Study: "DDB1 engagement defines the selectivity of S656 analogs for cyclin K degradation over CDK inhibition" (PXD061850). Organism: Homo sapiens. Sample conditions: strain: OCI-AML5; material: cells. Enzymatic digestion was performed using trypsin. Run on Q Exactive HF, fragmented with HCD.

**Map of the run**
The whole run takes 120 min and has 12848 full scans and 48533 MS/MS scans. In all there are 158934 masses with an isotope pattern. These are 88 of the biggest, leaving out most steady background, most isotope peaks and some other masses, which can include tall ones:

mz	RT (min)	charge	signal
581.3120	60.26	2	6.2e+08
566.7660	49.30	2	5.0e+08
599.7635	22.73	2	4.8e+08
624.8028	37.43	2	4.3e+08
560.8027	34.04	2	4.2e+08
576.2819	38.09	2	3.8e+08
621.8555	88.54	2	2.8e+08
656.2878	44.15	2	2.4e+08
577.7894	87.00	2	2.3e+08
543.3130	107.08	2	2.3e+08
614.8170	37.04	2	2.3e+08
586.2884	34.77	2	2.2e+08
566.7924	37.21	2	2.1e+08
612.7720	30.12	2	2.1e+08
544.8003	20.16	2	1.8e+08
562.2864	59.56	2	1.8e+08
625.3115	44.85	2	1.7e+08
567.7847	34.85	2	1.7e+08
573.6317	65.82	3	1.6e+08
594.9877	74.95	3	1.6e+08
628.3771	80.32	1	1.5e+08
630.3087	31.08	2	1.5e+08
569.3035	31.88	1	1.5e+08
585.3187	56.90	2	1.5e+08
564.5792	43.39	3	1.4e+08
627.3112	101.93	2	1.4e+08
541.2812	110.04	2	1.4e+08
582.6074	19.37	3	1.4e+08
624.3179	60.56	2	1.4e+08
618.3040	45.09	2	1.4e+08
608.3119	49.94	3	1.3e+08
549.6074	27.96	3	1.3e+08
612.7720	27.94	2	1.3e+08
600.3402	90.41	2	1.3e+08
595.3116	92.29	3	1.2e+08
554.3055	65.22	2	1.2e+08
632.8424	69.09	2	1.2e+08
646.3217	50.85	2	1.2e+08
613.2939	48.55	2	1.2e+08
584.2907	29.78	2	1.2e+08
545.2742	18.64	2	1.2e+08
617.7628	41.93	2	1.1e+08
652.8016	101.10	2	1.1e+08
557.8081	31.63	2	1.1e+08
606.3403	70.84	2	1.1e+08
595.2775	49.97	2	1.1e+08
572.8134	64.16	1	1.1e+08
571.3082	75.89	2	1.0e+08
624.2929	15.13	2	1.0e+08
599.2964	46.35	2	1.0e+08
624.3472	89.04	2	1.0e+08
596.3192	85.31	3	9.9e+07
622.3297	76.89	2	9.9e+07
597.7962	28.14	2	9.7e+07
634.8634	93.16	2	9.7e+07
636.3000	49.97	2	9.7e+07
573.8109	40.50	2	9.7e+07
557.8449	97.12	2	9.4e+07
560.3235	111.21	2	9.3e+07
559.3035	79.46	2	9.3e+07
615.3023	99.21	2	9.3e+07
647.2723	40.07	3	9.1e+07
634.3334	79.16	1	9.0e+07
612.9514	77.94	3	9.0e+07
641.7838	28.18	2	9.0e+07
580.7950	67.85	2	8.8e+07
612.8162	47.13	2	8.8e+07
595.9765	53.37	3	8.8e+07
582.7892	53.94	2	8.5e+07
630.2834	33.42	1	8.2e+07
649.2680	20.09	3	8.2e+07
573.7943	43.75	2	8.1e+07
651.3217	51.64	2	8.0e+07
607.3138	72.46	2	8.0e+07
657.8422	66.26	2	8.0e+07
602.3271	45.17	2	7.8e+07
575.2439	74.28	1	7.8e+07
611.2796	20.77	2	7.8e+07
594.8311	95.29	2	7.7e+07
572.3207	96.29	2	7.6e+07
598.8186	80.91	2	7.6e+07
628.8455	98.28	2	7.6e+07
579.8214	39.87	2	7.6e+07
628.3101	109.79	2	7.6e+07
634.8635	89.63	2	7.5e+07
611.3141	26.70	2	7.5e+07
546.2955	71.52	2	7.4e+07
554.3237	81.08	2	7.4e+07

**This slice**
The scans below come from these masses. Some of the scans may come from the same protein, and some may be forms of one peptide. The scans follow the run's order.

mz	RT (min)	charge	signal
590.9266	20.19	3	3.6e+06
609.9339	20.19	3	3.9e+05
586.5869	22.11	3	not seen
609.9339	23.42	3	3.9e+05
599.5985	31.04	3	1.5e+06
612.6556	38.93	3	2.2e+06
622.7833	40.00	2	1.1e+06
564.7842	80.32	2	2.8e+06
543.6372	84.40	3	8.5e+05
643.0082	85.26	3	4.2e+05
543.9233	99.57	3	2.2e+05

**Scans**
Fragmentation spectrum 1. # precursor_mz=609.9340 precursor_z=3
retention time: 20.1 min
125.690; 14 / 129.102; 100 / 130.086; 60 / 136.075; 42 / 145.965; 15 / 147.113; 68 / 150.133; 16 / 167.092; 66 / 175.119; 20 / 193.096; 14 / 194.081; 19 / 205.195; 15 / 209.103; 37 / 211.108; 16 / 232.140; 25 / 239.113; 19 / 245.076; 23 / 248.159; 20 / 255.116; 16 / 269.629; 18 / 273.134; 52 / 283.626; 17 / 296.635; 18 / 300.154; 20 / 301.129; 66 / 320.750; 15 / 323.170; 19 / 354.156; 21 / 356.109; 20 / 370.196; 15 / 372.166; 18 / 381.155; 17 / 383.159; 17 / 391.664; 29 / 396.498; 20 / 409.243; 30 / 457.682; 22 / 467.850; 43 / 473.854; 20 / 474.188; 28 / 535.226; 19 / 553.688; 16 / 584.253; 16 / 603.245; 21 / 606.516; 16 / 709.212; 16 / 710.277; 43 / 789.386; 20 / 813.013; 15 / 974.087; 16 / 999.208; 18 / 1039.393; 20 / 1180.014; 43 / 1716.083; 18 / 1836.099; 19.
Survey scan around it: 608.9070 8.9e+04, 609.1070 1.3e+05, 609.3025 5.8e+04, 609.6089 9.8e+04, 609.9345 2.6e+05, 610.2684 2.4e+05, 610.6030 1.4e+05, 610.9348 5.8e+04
Candidate peptides:
- HYAH[Carbamidomethyl]TDC[Carbamidomethyl]PGHADYVK, probability 55%
- HYAHTDC[Carbamidomethyl]PGH[Carbamidomethyl]ADYVK, probability 10%
- HYAHTD[Carbamidomethyl]C[Carbamidomethyl]PGHADYVK, probability 5%
The peaks do not settle the modification site.
Source protein: Elongation factor Tu, mitochondrial (TUFM, P49411), if the peptide is right
Fragment ions for the leading candidate:
m/z 129.10: y1-H2O
m/z 130.09: y1-NH3
m/z 136.08: Imm-Y
m/z 147.11: y1
m/z 273.13: a2
m/z 283.63: b4^2
m/z 301.13: b2
m/z 354.16: b3-H2O
m/z 372.17: b3
m/z 391.66: b6^2
m/z 409.24: y3
m/z 710.28: b12^2
m/z 789.39: y7

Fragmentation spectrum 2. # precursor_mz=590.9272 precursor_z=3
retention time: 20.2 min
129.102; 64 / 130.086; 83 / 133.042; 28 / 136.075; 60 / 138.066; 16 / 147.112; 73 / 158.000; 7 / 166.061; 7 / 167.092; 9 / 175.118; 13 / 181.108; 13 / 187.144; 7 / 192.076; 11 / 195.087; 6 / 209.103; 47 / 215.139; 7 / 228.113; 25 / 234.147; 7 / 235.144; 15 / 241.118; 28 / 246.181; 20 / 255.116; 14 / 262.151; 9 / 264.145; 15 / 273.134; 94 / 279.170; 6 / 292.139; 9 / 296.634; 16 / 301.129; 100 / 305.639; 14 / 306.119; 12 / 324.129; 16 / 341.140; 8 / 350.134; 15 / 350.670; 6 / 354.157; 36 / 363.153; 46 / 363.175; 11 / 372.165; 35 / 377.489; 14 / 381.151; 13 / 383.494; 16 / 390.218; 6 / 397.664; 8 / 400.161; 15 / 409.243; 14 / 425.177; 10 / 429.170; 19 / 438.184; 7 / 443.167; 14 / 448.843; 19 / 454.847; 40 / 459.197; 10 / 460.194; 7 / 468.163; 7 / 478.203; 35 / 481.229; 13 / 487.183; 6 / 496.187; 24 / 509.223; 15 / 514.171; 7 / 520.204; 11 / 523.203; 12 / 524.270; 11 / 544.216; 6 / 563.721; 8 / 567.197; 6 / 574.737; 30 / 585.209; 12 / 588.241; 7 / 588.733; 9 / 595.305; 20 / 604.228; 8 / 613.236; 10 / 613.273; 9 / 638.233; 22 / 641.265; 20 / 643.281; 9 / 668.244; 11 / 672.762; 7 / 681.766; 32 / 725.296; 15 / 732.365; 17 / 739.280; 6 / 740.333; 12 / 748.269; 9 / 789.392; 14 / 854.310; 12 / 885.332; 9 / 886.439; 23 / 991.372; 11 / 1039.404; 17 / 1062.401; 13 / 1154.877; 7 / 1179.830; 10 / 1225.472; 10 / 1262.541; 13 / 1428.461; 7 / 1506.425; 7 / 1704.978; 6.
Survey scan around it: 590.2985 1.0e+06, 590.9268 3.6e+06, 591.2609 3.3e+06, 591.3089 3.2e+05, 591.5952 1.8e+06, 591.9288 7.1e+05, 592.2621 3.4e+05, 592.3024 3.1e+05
Candidate peptides:
- HYAHTDC[Carbamidomethyl]PGHADYVK, probability 99%
Source protein: Elongation factor Tu, mitochondrial (TUFM, P49411)
Fragment ions:
m/z 129.10: y1-H2O
m/z 130.09: y1-NH3
m/z 133.04: Imm-C(cam)
m/z 136.08: Imm-Y
m/z 147.11: y1
m/z 167.09: int GH-CO
m/z 181.11: int AH-CO
m/z 195.09: int GH
m/z 209.10: int AH
m/z 246.18: y2
m/z 255.12: b4^2
m/z 273.13: a2
m/z 292.14: int PGH
m/z 296.63: b5-H2O^2
m/z 301.13: b2
m/z 305.64: b5^2
m/z 324.13: int HAD
m/z 350.13: int ADY
m/z 354.16: b3-H2O
m/z 363.15: b6^2
m/z 363.18: int PGHA
m/z 372.17: b3
m/z 381.15: int GHAD
m/z 409.24: y3
m/z 425.18: int AHTD
m/z 443.17: b7^2
m/z 478.20: int PGHAD
m/z 481.23: a4
m/z 509.22: b4
m/z 514.17: int HTDC[Carbamidomethyl]
m/z 520.20: b9^2
m/z 524.27: y4
m/z 588.73: b10^2
m/z 595.31: y5
m/z 641.27: int PGHADY
m/z 672.76: b12-H2O^2
m/z 681.77: b12^2
m/z 725.30: b6
m/z 732.37: y6
m/z 789.39: y7
m/z 885.33: b7
m/z 886.44: y8
m/z 1039.40: b9
m/z 1262.54: y11

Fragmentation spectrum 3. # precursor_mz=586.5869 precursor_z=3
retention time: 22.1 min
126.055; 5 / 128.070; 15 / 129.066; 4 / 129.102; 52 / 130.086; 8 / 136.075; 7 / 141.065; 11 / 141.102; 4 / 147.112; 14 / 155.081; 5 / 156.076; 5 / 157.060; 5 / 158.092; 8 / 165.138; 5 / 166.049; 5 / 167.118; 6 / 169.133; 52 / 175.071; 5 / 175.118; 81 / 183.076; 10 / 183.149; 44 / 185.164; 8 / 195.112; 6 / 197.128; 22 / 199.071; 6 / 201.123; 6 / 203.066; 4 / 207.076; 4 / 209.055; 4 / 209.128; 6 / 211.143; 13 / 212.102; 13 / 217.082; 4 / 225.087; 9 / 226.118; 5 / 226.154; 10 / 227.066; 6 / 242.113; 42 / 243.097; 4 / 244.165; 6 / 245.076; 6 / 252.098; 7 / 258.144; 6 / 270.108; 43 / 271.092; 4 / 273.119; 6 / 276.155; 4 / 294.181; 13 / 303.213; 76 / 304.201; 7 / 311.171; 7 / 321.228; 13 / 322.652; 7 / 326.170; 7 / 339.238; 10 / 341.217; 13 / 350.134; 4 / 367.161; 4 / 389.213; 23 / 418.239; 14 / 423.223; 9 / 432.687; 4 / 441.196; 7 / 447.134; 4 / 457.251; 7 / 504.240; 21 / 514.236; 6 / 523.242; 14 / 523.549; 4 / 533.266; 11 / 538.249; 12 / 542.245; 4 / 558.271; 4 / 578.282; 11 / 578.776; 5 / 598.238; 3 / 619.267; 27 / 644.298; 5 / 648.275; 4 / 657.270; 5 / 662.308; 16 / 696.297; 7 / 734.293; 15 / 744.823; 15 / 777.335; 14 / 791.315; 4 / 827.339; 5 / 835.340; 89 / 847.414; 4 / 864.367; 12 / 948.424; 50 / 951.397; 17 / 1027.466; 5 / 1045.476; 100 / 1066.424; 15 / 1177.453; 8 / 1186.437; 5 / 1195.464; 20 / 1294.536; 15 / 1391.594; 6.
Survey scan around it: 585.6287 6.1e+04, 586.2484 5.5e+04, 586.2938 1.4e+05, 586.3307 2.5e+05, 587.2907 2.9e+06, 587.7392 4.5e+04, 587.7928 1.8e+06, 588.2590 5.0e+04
Candidate peptides:
- [Delta:H(2)C(2)]-ENPPVEDSSDEDDKR, probability 65%
Source protein: Dolichyl-diphosphooligosaccharide--protein glycosyltransferase subunit STT3B (STT3B, Q8TCJ2), if the peptide is right
Fragment ions:
m/z 128.07: a1
m/z 158.09: y1-NH3
m/z 175.12: y1
m/z 242.11: a2
m/z 252.10: b2-H2O
m/z 270.11: b2
m/z 294.18: int PPV
m/z 303.21: y2
m/z 322.65: y5-H2O^2
m/z 326.17: int PVE
m/z 350.13: b3-NH3
m/z 367.16: b3
m/z 418.24: y3
m/z 423.22: int PPVE
m/z 432.69: y7^2
m/z 441.20: int PVED
m/z 447.13: int SDED
m/z 533.27: y4
m/z 538.25: int PPVED
m/z 598.24: y10^2
m/z 644.30: y5-H2O
m/z 662.31: y5
m/z 696.30: y12^2
m/z 744.82: y13^2
m/z 777.34: y6
m/z 864.37: y7
m/z 951.40: y8
m/z 1066.42: y9
m/z 1177.45: y10-H2O
m/z 1195.46: y10
m/z 1294.54: y11
m/z 1391.59: y12

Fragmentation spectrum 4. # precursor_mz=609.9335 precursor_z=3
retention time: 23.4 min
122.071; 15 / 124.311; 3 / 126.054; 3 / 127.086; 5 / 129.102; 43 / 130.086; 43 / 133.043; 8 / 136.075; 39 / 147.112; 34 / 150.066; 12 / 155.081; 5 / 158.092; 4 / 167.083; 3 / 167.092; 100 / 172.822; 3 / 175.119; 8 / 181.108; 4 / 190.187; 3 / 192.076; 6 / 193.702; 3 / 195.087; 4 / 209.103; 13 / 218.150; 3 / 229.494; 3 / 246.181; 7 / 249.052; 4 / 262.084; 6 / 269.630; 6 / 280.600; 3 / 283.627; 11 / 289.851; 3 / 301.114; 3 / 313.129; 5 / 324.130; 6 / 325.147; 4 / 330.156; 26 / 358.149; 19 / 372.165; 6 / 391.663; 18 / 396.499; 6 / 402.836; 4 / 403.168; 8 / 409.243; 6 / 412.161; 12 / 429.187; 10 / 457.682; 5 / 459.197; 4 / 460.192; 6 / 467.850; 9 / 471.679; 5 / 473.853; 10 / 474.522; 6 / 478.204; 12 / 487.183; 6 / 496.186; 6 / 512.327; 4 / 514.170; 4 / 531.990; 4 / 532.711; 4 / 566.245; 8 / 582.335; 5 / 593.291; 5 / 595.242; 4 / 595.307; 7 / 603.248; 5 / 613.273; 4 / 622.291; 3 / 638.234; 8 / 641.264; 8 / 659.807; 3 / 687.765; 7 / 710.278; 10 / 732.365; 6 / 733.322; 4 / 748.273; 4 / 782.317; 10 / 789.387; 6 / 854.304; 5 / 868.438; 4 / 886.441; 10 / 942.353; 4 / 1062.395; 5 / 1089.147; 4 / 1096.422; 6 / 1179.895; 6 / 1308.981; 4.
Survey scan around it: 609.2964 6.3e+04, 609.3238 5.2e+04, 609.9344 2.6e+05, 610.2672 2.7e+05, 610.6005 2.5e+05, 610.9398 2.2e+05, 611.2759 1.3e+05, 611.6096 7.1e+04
Candidate peptides:
- H[Carbamidomethyl]YAHTDC[Carbamidomethyl]PGHADYVK, probability 45%
- [Carbamidomethyl]-HYAHTDC[Carbamidomethyl]PGHADYVK, probability 45%
The peaks do not settle the modification site.
Source protein: Elongation factor Tu, mitochondrial (TUFM, P49411)
Fragment ions for the leading candidate:
m/z 127.09: int PG-CO
m/z 129.10: y1-H2O
m/z 130.09: y1-NH3
m/z 133.04: Imm-C(cam)
m/z 136.08: Imm-Y
m/z 147.11: y1
m/z 155.08: int PG
m/z 167.09: a1
m/z 181.11: int AH-CO
m/z 195.09: int GH
m/z 209.10: int AH
m/z 246.18: y2
m/z 283.63: b4^2
m/z 324.13: int HAD
m/z 325.15: b5-H2O^2
m/z 330.16: a2
m/z 358.15: b2
m/z 372.17: int YAH
m/z 391.66: b6^2
m/z 409.24: y3
m/z 429.19: b3
m/z 471.68: b7^2
m/z 478.20: int PGHAD
m/z 514.17: int HTDC[Carbamidomethyl]
m/z 566.25: b4
m/z 595.31: y5
m/z 641.26: int PGHADY
m/z 710.28: b12^2
m/z 732.37: y6
m/z 782.32: b6
m/z 789.39: y7
m/z 886.44: y8
m/z 942.35: b7
m/z 1096.42: b9

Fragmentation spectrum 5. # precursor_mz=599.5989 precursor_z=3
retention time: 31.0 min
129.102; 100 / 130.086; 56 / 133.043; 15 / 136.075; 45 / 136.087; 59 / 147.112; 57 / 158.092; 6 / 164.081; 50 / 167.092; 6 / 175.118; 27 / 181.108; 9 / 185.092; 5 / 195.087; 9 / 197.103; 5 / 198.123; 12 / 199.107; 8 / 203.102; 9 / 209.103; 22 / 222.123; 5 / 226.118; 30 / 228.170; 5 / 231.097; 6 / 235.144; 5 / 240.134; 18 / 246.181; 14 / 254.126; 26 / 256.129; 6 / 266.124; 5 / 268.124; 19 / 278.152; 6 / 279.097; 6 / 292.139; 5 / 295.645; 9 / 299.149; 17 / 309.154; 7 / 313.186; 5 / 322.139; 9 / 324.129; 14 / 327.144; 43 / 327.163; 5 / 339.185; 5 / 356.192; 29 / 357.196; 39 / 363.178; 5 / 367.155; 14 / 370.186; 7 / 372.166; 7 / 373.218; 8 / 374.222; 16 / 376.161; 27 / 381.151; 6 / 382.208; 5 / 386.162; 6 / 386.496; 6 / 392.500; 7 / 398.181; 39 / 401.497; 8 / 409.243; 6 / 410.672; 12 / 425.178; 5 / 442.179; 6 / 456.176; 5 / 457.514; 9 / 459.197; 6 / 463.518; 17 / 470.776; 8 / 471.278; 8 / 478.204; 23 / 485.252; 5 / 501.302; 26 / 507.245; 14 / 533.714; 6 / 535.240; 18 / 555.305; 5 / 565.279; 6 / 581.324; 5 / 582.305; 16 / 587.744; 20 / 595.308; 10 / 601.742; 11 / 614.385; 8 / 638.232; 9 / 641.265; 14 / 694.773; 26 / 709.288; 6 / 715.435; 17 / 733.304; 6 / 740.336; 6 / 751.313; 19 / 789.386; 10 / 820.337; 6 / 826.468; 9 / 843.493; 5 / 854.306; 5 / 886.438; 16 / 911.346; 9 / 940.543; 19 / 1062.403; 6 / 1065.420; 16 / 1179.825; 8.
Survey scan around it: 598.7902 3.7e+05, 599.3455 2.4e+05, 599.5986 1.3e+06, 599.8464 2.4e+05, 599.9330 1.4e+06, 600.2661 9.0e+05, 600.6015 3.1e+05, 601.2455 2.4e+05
Relative to scan 2, this peptide measures about 26.02 Da heavier. Shared peaks include scan 2's y1, y2, y3, y5, y7 and y8. Moved by the same mass, divided by the ion's charge: scan 2's b2 to 327.14, b3 to 398.18, b4 to 535.24, b4^2 to 268.12, b6 to 751.31.
Candidate peptides:
- [Delta:H(2)C(2)]-HYAHTDC[Carbamidomethyl]PGHADYVK, probability 90%
Source protein: Elongation factor Tu, mitochondrial (TUFM, P49411)
Fragment ions:
m/z 129.10: y1-H2O
m/z 130.09: y1-NH3
m/z 133.04: Imm-C(cam)
m/z 136.08: Imm-Y
m/z 136.09: a1
m/z 147.11: y1
m/z 164.08: b1
m/z 167.09: int GH-CO
m/z 181.11: int AH-CO
m/z 195.09: int GH
m/z 209.10: int AH
m/z 228.17: y2-H2O
m/z 246.18: y2
m/z 254.13: y4-NH3^2
m/z 266.12: int GHA
m/z 268.12: b4^2
m/z 279.10: int DY
m/z 292.14: int PGH
m/z 299.15: a2
m/z 324.13: int HAD
m/z 327.14: b2
m/z 363.18: int PGHA
m/z 367.16: b6-H2O^2
m/z 370.19: a3
m/z 372.17: int YAH
m/z 376.16: b6^2
m/z 381.15: int GHAD
m/z 398.18: b3
m/z 409.24: y3
m/z 425.18: int AHTD
m/z 456.18: b7^2
m/z 478.20: int PGHAD
m/z 507.25: y4-NH3
m/z 535.24: b4
m/z 595.31: y5
m/z 601.74: b10^2
m/z 641.27: int PGHADY
m/z 694.77: b12^2
m/z 733.30: b6-H2O
m/z 751.31: b6
m/z 789.39: y7
m/z 886.44: y8
m/z 911.35: b7
m/z 1065.42: b9

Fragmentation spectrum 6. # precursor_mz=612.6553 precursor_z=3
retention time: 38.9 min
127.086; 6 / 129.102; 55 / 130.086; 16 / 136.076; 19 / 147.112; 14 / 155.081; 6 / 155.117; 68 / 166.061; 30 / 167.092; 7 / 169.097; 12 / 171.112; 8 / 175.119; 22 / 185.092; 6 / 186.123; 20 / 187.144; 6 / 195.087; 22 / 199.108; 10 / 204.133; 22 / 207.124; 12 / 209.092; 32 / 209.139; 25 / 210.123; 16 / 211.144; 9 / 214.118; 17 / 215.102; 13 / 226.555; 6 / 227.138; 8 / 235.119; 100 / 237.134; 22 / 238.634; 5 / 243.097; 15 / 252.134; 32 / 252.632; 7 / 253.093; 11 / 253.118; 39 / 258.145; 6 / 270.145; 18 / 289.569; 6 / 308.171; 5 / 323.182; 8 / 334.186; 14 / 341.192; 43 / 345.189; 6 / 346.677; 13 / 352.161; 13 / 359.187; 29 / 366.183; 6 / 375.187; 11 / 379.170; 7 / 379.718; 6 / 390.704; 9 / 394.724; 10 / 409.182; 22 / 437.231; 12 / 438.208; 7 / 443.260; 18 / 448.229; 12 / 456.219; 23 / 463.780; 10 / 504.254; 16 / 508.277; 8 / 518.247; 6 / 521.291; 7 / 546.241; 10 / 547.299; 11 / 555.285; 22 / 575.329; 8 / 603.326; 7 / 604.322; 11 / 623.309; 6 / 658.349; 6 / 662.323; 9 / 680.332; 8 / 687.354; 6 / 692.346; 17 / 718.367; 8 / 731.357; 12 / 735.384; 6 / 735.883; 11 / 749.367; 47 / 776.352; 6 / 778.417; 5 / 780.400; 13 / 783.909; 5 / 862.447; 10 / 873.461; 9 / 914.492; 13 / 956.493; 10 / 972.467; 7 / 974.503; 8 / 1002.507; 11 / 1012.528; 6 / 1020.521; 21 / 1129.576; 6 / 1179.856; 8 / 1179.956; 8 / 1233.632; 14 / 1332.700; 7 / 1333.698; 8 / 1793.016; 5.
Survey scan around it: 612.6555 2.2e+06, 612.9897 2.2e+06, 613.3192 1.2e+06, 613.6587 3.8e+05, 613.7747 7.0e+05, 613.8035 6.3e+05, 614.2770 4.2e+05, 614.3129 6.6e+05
Candidate peptides:
- [Delta:H(2)C(2)]-DKPHVNVGTIGHVDHGK, probability 90%
Source protein: Elongation factor Tu, mitochondrial (TUFM, P49411)
Fragment ions:
m/z 129.10: y1-H2O
m/z 130.09: y1-NH3
m/z 147.11: y1
m/z 186.12: y2-H2O
m/z 204.13: y2
m/z 252.13: b2-H2O
m/z 252.63: b4^2
m/z 253.12: b2-NH3
m/z 258.15: int VGT
m/z 270.15: b2
m/z 308.17: int IGH
m/z 323.18: y3-H2O
m/z 334.19: int PHV
m/z 341.19: y3
m/z 346.68: y6^2
m/z 352.16: int HVD
m/z 359.19: b6^2
m/z 366.18: y7-H2O^2
m/z 375.19: y7^2
m/z 409.18: int GHVD
m/z 437.23: b8^2
m/z 438.21: y4-H2O
m/z 448.23: int PHVN
m/z 456.22: y4
m/z 504.25: b4
m/z 547.30: int PHVNV
m/z 555.29: y5
m/z 575.33: a5
m/z 603.33: b5
m/z 604.32: int PHVNVG
m/z 692.35: y6
m/z 731.36: y7-H2O
m/z 735.38: y14^2
m/z 749.37: y7
m/z 783.91: y15^2
m/z 862.45: y8
m/z 873.46: b8
m/z 956.49: b9-H2O
m/z 974.50: b9
m/z 1002.51: y10-H2O
m/z 1020.52: y10
m/z 1233.63: y12
m/z 1332.70: y13
m/z 1333.70: y13 M+1

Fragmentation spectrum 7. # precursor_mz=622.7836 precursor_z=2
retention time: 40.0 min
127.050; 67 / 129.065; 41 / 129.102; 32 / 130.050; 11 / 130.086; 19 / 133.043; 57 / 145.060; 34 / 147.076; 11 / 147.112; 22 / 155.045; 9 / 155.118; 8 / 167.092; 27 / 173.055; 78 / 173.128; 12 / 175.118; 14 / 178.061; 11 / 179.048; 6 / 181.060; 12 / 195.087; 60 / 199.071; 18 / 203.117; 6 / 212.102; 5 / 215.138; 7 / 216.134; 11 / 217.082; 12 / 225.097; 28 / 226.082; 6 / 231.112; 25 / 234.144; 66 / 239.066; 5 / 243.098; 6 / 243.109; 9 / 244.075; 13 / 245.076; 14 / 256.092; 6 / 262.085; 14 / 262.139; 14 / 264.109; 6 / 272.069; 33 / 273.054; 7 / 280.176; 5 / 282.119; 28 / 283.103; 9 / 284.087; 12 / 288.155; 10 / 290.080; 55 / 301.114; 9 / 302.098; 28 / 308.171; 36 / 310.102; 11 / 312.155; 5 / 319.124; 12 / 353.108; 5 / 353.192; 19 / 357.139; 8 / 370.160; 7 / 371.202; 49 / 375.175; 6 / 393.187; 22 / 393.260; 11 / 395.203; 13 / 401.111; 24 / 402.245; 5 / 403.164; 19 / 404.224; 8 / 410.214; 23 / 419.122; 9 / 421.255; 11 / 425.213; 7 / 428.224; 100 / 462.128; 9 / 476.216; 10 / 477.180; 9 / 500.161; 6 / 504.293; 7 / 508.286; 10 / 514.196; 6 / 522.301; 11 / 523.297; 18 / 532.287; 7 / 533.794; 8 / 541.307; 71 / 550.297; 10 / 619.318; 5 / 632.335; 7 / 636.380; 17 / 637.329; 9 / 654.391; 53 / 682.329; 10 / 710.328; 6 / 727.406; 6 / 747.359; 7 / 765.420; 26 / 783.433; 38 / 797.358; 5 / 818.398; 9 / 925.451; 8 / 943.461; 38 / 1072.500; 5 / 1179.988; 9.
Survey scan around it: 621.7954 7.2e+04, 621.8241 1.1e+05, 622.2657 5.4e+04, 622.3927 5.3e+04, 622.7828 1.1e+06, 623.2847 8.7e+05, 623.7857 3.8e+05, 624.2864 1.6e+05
Candidate peptides:
- GDEC[Carbamidomethyl]ELLGHSK, probability 99%
Source protein: Elongation factor Tu, mitochondrial (TUFM, P49411)
Fragment ions:
m/z 129.10: y1-H2O
m/z 130.09: y1-NH3
m/z 133.04: Imm-C(cam)
m/z 145.06: a2
m/z 147.11: y1
m/z 155.05: b2-H2O
m/z 167.09: int GH-CO
m/z 173.06: b2
m/z 195.09: int GH
m/z 216.13: y2-H2O
m/z 217.08: int DE-CO
m/z 225.10: int HS
m/z 234.14: y2
m/z 245.08: int DE
m/z 262.09: int EC[Carbamidomethyl]-CO
m/z 264.11: int GHS-H2O
m/z 272.07: int EC[Carbamidomethyl]-H2O
m/z 282.12: int GHS
m/z 284.09: b3-H2O
m/z 290.08: int EC[Carbamidomethyl]
m/z 302.10: b3
m/z 308.17: int LGH
m/z 353.19: y3-H2O
m/z 371.20: y3
m/z 395.20: int LGHS
m/z 401.11: int EC[Carbamidomethyl]E-H2O
m/z 403.16: int C[Carbamidomethyl]EL
m/z 410.21: y4-H2O
m/z 419.12: int EC[Carbamidomethyl]E
m/z 421.26: int LLGH
m/z 428.22: y4
m/z 462.13: b4
m/z 523.30: y5-H2O
m/z 541.31: y5
m/z 636.38: y6-H2O
m/z 654.39: y6
m/z 765.42: y7-H2O
m/z 783.43: y7
m/z 925.45: y8-H2O
m/z 943.46: y8
m/z 1072.50: y9

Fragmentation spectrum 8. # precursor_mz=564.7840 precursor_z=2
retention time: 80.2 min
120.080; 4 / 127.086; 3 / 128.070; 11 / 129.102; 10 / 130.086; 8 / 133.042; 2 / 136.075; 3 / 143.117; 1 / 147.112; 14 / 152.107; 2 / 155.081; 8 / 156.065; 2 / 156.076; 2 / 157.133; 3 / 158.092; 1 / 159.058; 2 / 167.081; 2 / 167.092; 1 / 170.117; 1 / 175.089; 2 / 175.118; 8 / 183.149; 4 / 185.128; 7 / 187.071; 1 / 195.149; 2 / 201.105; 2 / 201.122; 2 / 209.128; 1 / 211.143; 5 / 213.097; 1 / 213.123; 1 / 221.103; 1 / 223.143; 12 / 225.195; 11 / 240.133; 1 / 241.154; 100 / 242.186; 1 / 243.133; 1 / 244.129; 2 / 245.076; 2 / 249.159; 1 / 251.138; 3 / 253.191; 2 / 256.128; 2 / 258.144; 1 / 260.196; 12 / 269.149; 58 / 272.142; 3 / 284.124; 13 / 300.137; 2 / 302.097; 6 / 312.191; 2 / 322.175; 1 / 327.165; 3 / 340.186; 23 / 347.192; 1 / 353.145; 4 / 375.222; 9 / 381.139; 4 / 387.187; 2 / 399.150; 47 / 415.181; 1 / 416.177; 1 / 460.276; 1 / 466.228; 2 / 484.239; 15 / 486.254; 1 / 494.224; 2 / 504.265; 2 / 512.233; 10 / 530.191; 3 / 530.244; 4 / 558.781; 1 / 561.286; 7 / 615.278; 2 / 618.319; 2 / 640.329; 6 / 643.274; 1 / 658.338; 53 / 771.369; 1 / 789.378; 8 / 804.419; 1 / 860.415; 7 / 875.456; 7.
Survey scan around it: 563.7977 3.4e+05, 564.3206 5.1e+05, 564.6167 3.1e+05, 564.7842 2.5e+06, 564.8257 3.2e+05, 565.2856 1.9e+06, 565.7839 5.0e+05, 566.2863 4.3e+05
Candidate peptides:
- [Delta:H(2)C(2)]-ELAMPGEDLK, probability 90%
Source protein: Elongation factor Tu, mitochondrial (TUFM, P49411)
Fragment ions:
m/z 127.09: int PG-CO
m/z 128.07: a1
m/z 129.10: y1-H2O
m/z 130.09: y1-NH3
m/z 147.11: y1
m/z 155.08: int PG
m/z 156.07: b1
m/z 157.13: int LA-CO
m/z 185.13: int LA
m/z 187.07: int GE
m/z 241.15: a2
m/z 242.19: y2-H2O
m/z 245.08: int ED
m/z 251.14: b2-H2O
m/z 260.20: y2
m/z 269.15: b2
m/z 272.14: y5-H2O^2
m/z 284.12: int PGE
m/z 300.14: int AMP
m/z 302.10: int GED
m/z 312.19: a3
m/z 322.18: b3-H2O
m/z 340.19: b3
m/z 375.22: y3
m/z 399.15: int PGED
m/z 415.18: int GEDL
m/z 486.25: y4-H2O
m/z 504.27: y4
m/z 512.23: int PGEDL
m/z 561.29: y5
m/z 640.33: y6-H2O
m/z 658.34: y6
m/z 771.37: y7-H2O
m/z 789.38: y7
m/z 860.42: y8

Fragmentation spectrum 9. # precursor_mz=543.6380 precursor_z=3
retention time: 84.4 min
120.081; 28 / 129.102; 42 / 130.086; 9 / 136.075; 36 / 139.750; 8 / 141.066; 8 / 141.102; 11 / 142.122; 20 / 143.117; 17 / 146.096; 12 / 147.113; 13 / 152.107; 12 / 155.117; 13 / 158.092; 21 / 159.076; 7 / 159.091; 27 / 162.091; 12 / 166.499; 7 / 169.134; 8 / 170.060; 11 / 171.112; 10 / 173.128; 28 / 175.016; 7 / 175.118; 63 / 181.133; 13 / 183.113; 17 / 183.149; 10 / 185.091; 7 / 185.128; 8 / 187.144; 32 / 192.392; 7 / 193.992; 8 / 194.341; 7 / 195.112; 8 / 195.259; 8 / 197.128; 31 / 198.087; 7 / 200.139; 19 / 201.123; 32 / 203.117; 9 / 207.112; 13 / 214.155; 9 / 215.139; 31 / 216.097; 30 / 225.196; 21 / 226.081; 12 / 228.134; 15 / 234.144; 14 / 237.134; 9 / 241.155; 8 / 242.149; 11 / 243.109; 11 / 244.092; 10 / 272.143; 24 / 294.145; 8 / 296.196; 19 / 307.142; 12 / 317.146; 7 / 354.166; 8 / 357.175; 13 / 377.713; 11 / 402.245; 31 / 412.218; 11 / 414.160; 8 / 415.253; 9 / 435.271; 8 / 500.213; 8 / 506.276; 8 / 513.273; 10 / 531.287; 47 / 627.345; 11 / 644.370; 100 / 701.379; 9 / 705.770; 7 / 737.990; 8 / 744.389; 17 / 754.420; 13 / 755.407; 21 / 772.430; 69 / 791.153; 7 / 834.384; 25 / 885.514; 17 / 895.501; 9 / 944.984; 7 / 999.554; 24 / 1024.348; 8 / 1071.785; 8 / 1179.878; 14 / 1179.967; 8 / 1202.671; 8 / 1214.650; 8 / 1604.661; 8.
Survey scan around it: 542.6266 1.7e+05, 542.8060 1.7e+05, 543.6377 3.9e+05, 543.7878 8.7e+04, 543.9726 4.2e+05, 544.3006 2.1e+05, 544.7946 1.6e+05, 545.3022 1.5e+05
Candidate peptides:
- LTVTSQNLQLENLR, probability 99%
Source protein: HLA class II histocompatibility antigen gamma chain (CD74, P04233)
Fragment ions:
m/z 158.09: y1-NH3
m/z 175.12: y1
m/z 187.14: a2
m/z 197.13: b2-H2O
m/z 215.14: b2
m/z 296.20: b3-H2O
m/z 317.15: int TSQ
m/z 357.18: int LEN
m/z 377.71: y6-H2O^2
m/z 402.25: y3
m/z 415.25: b4
m/z 513.27: y4-H2O
m/z 531.29: y4
m/z 627.35: y5-NH3
m/z 644.37: y5
m/z 744.39: b7
m/z 754.42: y6-H2O
m/z 755.41: y6-NH3
m/z 772.43: y6
m/z 885.51: y7
m/z 999.55: y8
m/z 1214.65: y10

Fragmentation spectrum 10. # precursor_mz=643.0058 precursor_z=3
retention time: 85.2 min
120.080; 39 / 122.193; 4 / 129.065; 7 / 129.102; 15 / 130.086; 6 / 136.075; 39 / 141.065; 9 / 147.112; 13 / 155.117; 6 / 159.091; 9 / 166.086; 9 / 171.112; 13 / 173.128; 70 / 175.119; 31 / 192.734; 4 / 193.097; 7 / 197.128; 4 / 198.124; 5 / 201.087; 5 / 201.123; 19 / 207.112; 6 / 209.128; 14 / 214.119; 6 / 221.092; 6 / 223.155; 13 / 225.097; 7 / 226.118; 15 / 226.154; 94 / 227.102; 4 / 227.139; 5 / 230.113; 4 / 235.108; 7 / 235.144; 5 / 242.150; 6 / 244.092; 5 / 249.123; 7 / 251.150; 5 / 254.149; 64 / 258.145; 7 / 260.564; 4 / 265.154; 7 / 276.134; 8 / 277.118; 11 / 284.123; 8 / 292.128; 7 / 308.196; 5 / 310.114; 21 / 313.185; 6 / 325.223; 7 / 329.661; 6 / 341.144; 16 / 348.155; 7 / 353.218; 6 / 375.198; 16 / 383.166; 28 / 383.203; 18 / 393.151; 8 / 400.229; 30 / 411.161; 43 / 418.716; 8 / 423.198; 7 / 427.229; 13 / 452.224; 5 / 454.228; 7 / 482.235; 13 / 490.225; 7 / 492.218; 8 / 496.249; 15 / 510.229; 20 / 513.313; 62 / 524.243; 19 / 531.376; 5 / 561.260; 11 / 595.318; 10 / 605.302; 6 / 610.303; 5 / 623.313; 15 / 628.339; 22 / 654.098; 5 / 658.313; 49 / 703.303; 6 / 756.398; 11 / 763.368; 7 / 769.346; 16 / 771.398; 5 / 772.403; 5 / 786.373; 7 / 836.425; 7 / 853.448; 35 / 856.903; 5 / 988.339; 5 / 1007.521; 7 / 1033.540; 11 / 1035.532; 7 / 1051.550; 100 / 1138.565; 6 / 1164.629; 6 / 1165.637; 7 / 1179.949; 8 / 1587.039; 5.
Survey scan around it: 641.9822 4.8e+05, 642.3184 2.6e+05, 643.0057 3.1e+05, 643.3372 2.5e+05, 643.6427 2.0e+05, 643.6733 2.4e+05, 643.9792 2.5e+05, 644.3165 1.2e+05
Candidate peptides:
- [Delta:H(2)C(2)]-NLVTGDHIPTPQDLPQR, probability 90%
Source protein: Alpha-endosulfine (ENSA, O43768)
Fragment ions:
m/z 141.07: b1
m/z 175.12: y1
m/z 226.15: a2
m/z 254.15: b2
m/z 258.15: int VTG
m/z 310.11: int GDH
m/z 325.22: a3
m/z 341.14: int PQD
m/z 353.22: b3
m/z 383.20: y3-NH3
m/z 400.23: y3
m/z 411.16: int TGDH
m/z 418.72: y7-NH3^2
m/z 423.20: int GDHI
m/z 427.23: y7^2
m/z 454.23: int PQDL
m/z 513.31: y4
m/z 628.34: y5
m/z 756.40: y6
m/z 763.37: b7
m/z 836.43: y7-NH3
m/z 853.45: y7
m/z 1033.54: y9-H2O
m/z 1051.55: y9
m/z 1164.63: y10
m/z 1165.64: y10 M+1

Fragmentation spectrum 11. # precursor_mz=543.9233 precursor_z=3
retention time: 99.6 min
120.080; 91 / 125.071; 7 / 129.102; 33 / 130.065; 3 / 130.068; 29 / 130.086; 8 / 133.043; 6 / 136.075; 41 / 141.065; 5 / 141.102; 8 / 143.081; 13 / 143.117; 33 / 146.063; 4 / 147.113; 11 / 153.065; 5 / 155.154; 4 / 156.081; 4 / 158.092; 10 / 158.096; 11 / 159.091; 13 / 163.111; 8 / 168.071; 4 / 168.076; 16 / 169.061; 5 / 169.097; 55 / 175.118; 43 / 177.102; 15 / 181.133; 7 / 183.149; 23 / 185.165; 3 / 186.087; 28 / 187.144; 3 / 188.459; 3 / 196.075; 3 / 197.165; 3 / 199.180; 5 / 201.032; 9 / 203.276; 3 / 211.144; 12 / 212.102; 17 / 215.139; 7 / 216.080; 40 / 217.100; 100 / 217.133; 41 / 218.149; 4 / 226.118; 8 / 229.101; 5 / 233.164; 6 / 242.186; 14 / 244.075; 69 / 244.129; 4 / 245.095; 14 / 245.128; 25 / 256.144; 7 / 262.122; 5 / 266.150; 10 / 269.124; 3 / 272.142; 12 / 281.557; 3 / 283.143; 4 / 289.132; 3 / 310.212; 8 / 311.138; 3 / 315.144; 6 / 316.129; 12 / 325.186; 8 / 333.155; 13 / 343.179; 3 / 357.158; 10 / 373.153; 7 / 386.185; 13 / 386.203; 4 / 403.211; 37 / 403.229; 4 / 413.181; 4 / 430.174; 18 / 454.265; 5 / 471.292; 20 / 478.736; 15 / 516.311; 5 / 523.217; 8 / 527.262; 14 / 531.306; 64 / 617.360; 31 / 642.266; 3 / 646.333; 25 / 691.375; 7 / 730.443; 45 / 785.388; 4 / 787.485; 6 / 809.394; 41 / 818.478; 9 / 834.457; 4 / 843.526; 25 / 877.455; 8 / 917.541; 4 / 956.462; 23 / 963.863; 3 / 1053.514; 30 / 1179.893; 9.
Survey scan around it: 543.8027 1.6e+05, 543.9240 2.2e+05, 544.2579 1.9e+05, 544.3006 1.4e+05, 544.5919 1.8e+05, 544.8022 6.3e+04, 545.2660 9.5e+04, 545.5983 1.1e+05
Candidate peptides:
- [Delta:H(2)C(2)]-SMQGFPFYDKPMR, probability 90%
Source protein: U1 small nuclear ribonucleoprotein A (SNRPA, P09012)
Fragment ions:
m/z 120.08: Imm-F
m/z 136.08: Imm-Y
m/z 158.09: y1-NH3
m/z 175.12: y1
m/z 217.10: a2
m/z 245.10: b2
m/z 289.13: y2-NH3
m/z 333.16: int QGF
m/z 373.15: b3
m/z 386.19: y3-NH3
m/z 403.21: y3
m/z 430.17: b4
m/z 478.74: y7^2
m/z 523.22: int PFYD
m/z 527.26: y8^2
m/z 531.31: y4
m/z 646.33: y5
m/z 809.39: y6
m/z 956.46: y7
m/z 1053.51: y8

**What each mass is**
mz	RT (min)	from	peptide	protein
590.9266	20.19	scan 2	HYAHTDC[Carbamidomethyl]PGHADYVK	TUFM
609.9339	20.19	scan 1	HYAH[Carbamidomethyl]TDC[Carbamidomethyl]PGHADYVK (uncertain)	TUFM, if the peptide is right
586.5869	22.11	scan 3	[Delta:H(2)C(2)]-ENPPVEDSSDEDDKR (uncertain)	STT3B, if the peptide is right
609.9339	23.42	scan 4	H[Carbamidomethyl]YAHTDC[Carbamidomethyl]PGHADYVK (site uncertain)	TUFM
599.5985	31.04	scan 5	[Delta:H(2)C(2)]-HYAHTDC[Carbamidomethyl]PGHADYVK	TUFM
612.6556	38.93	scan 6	[Delta:H(2)C(2)]-DKPHVNVGTIGHVDHGK	TUFM
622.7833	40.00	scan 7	GDEC[Carbamidomethyl]ELLGHSK	TUFM
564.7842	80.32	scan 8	[Delta:H(2)C(2)]-ELAMPGEDLK	TUFM
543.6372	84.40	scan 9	LTVTSQNLQLENLR	CD74
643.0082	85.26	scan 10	[Delta:H(2)C(2)]-NLVTGDHIPTPQDLPQR	ENSA
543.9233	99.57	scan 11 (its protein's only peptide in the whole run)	[Delta:H(2)C(2)]-SMQGFPFYDKPMR	SNRPA (rests on one peptide)

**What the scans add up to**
- Scans 2, 4, 5, 6, 7 and 8: 4 peptides of Elongation factor Tu, mitochondrial (TUFM, P49411). These scans cover residues 57-73, 124-138, 290-300 and 399-408 of its 455 residues. Scan 1 may belong here too.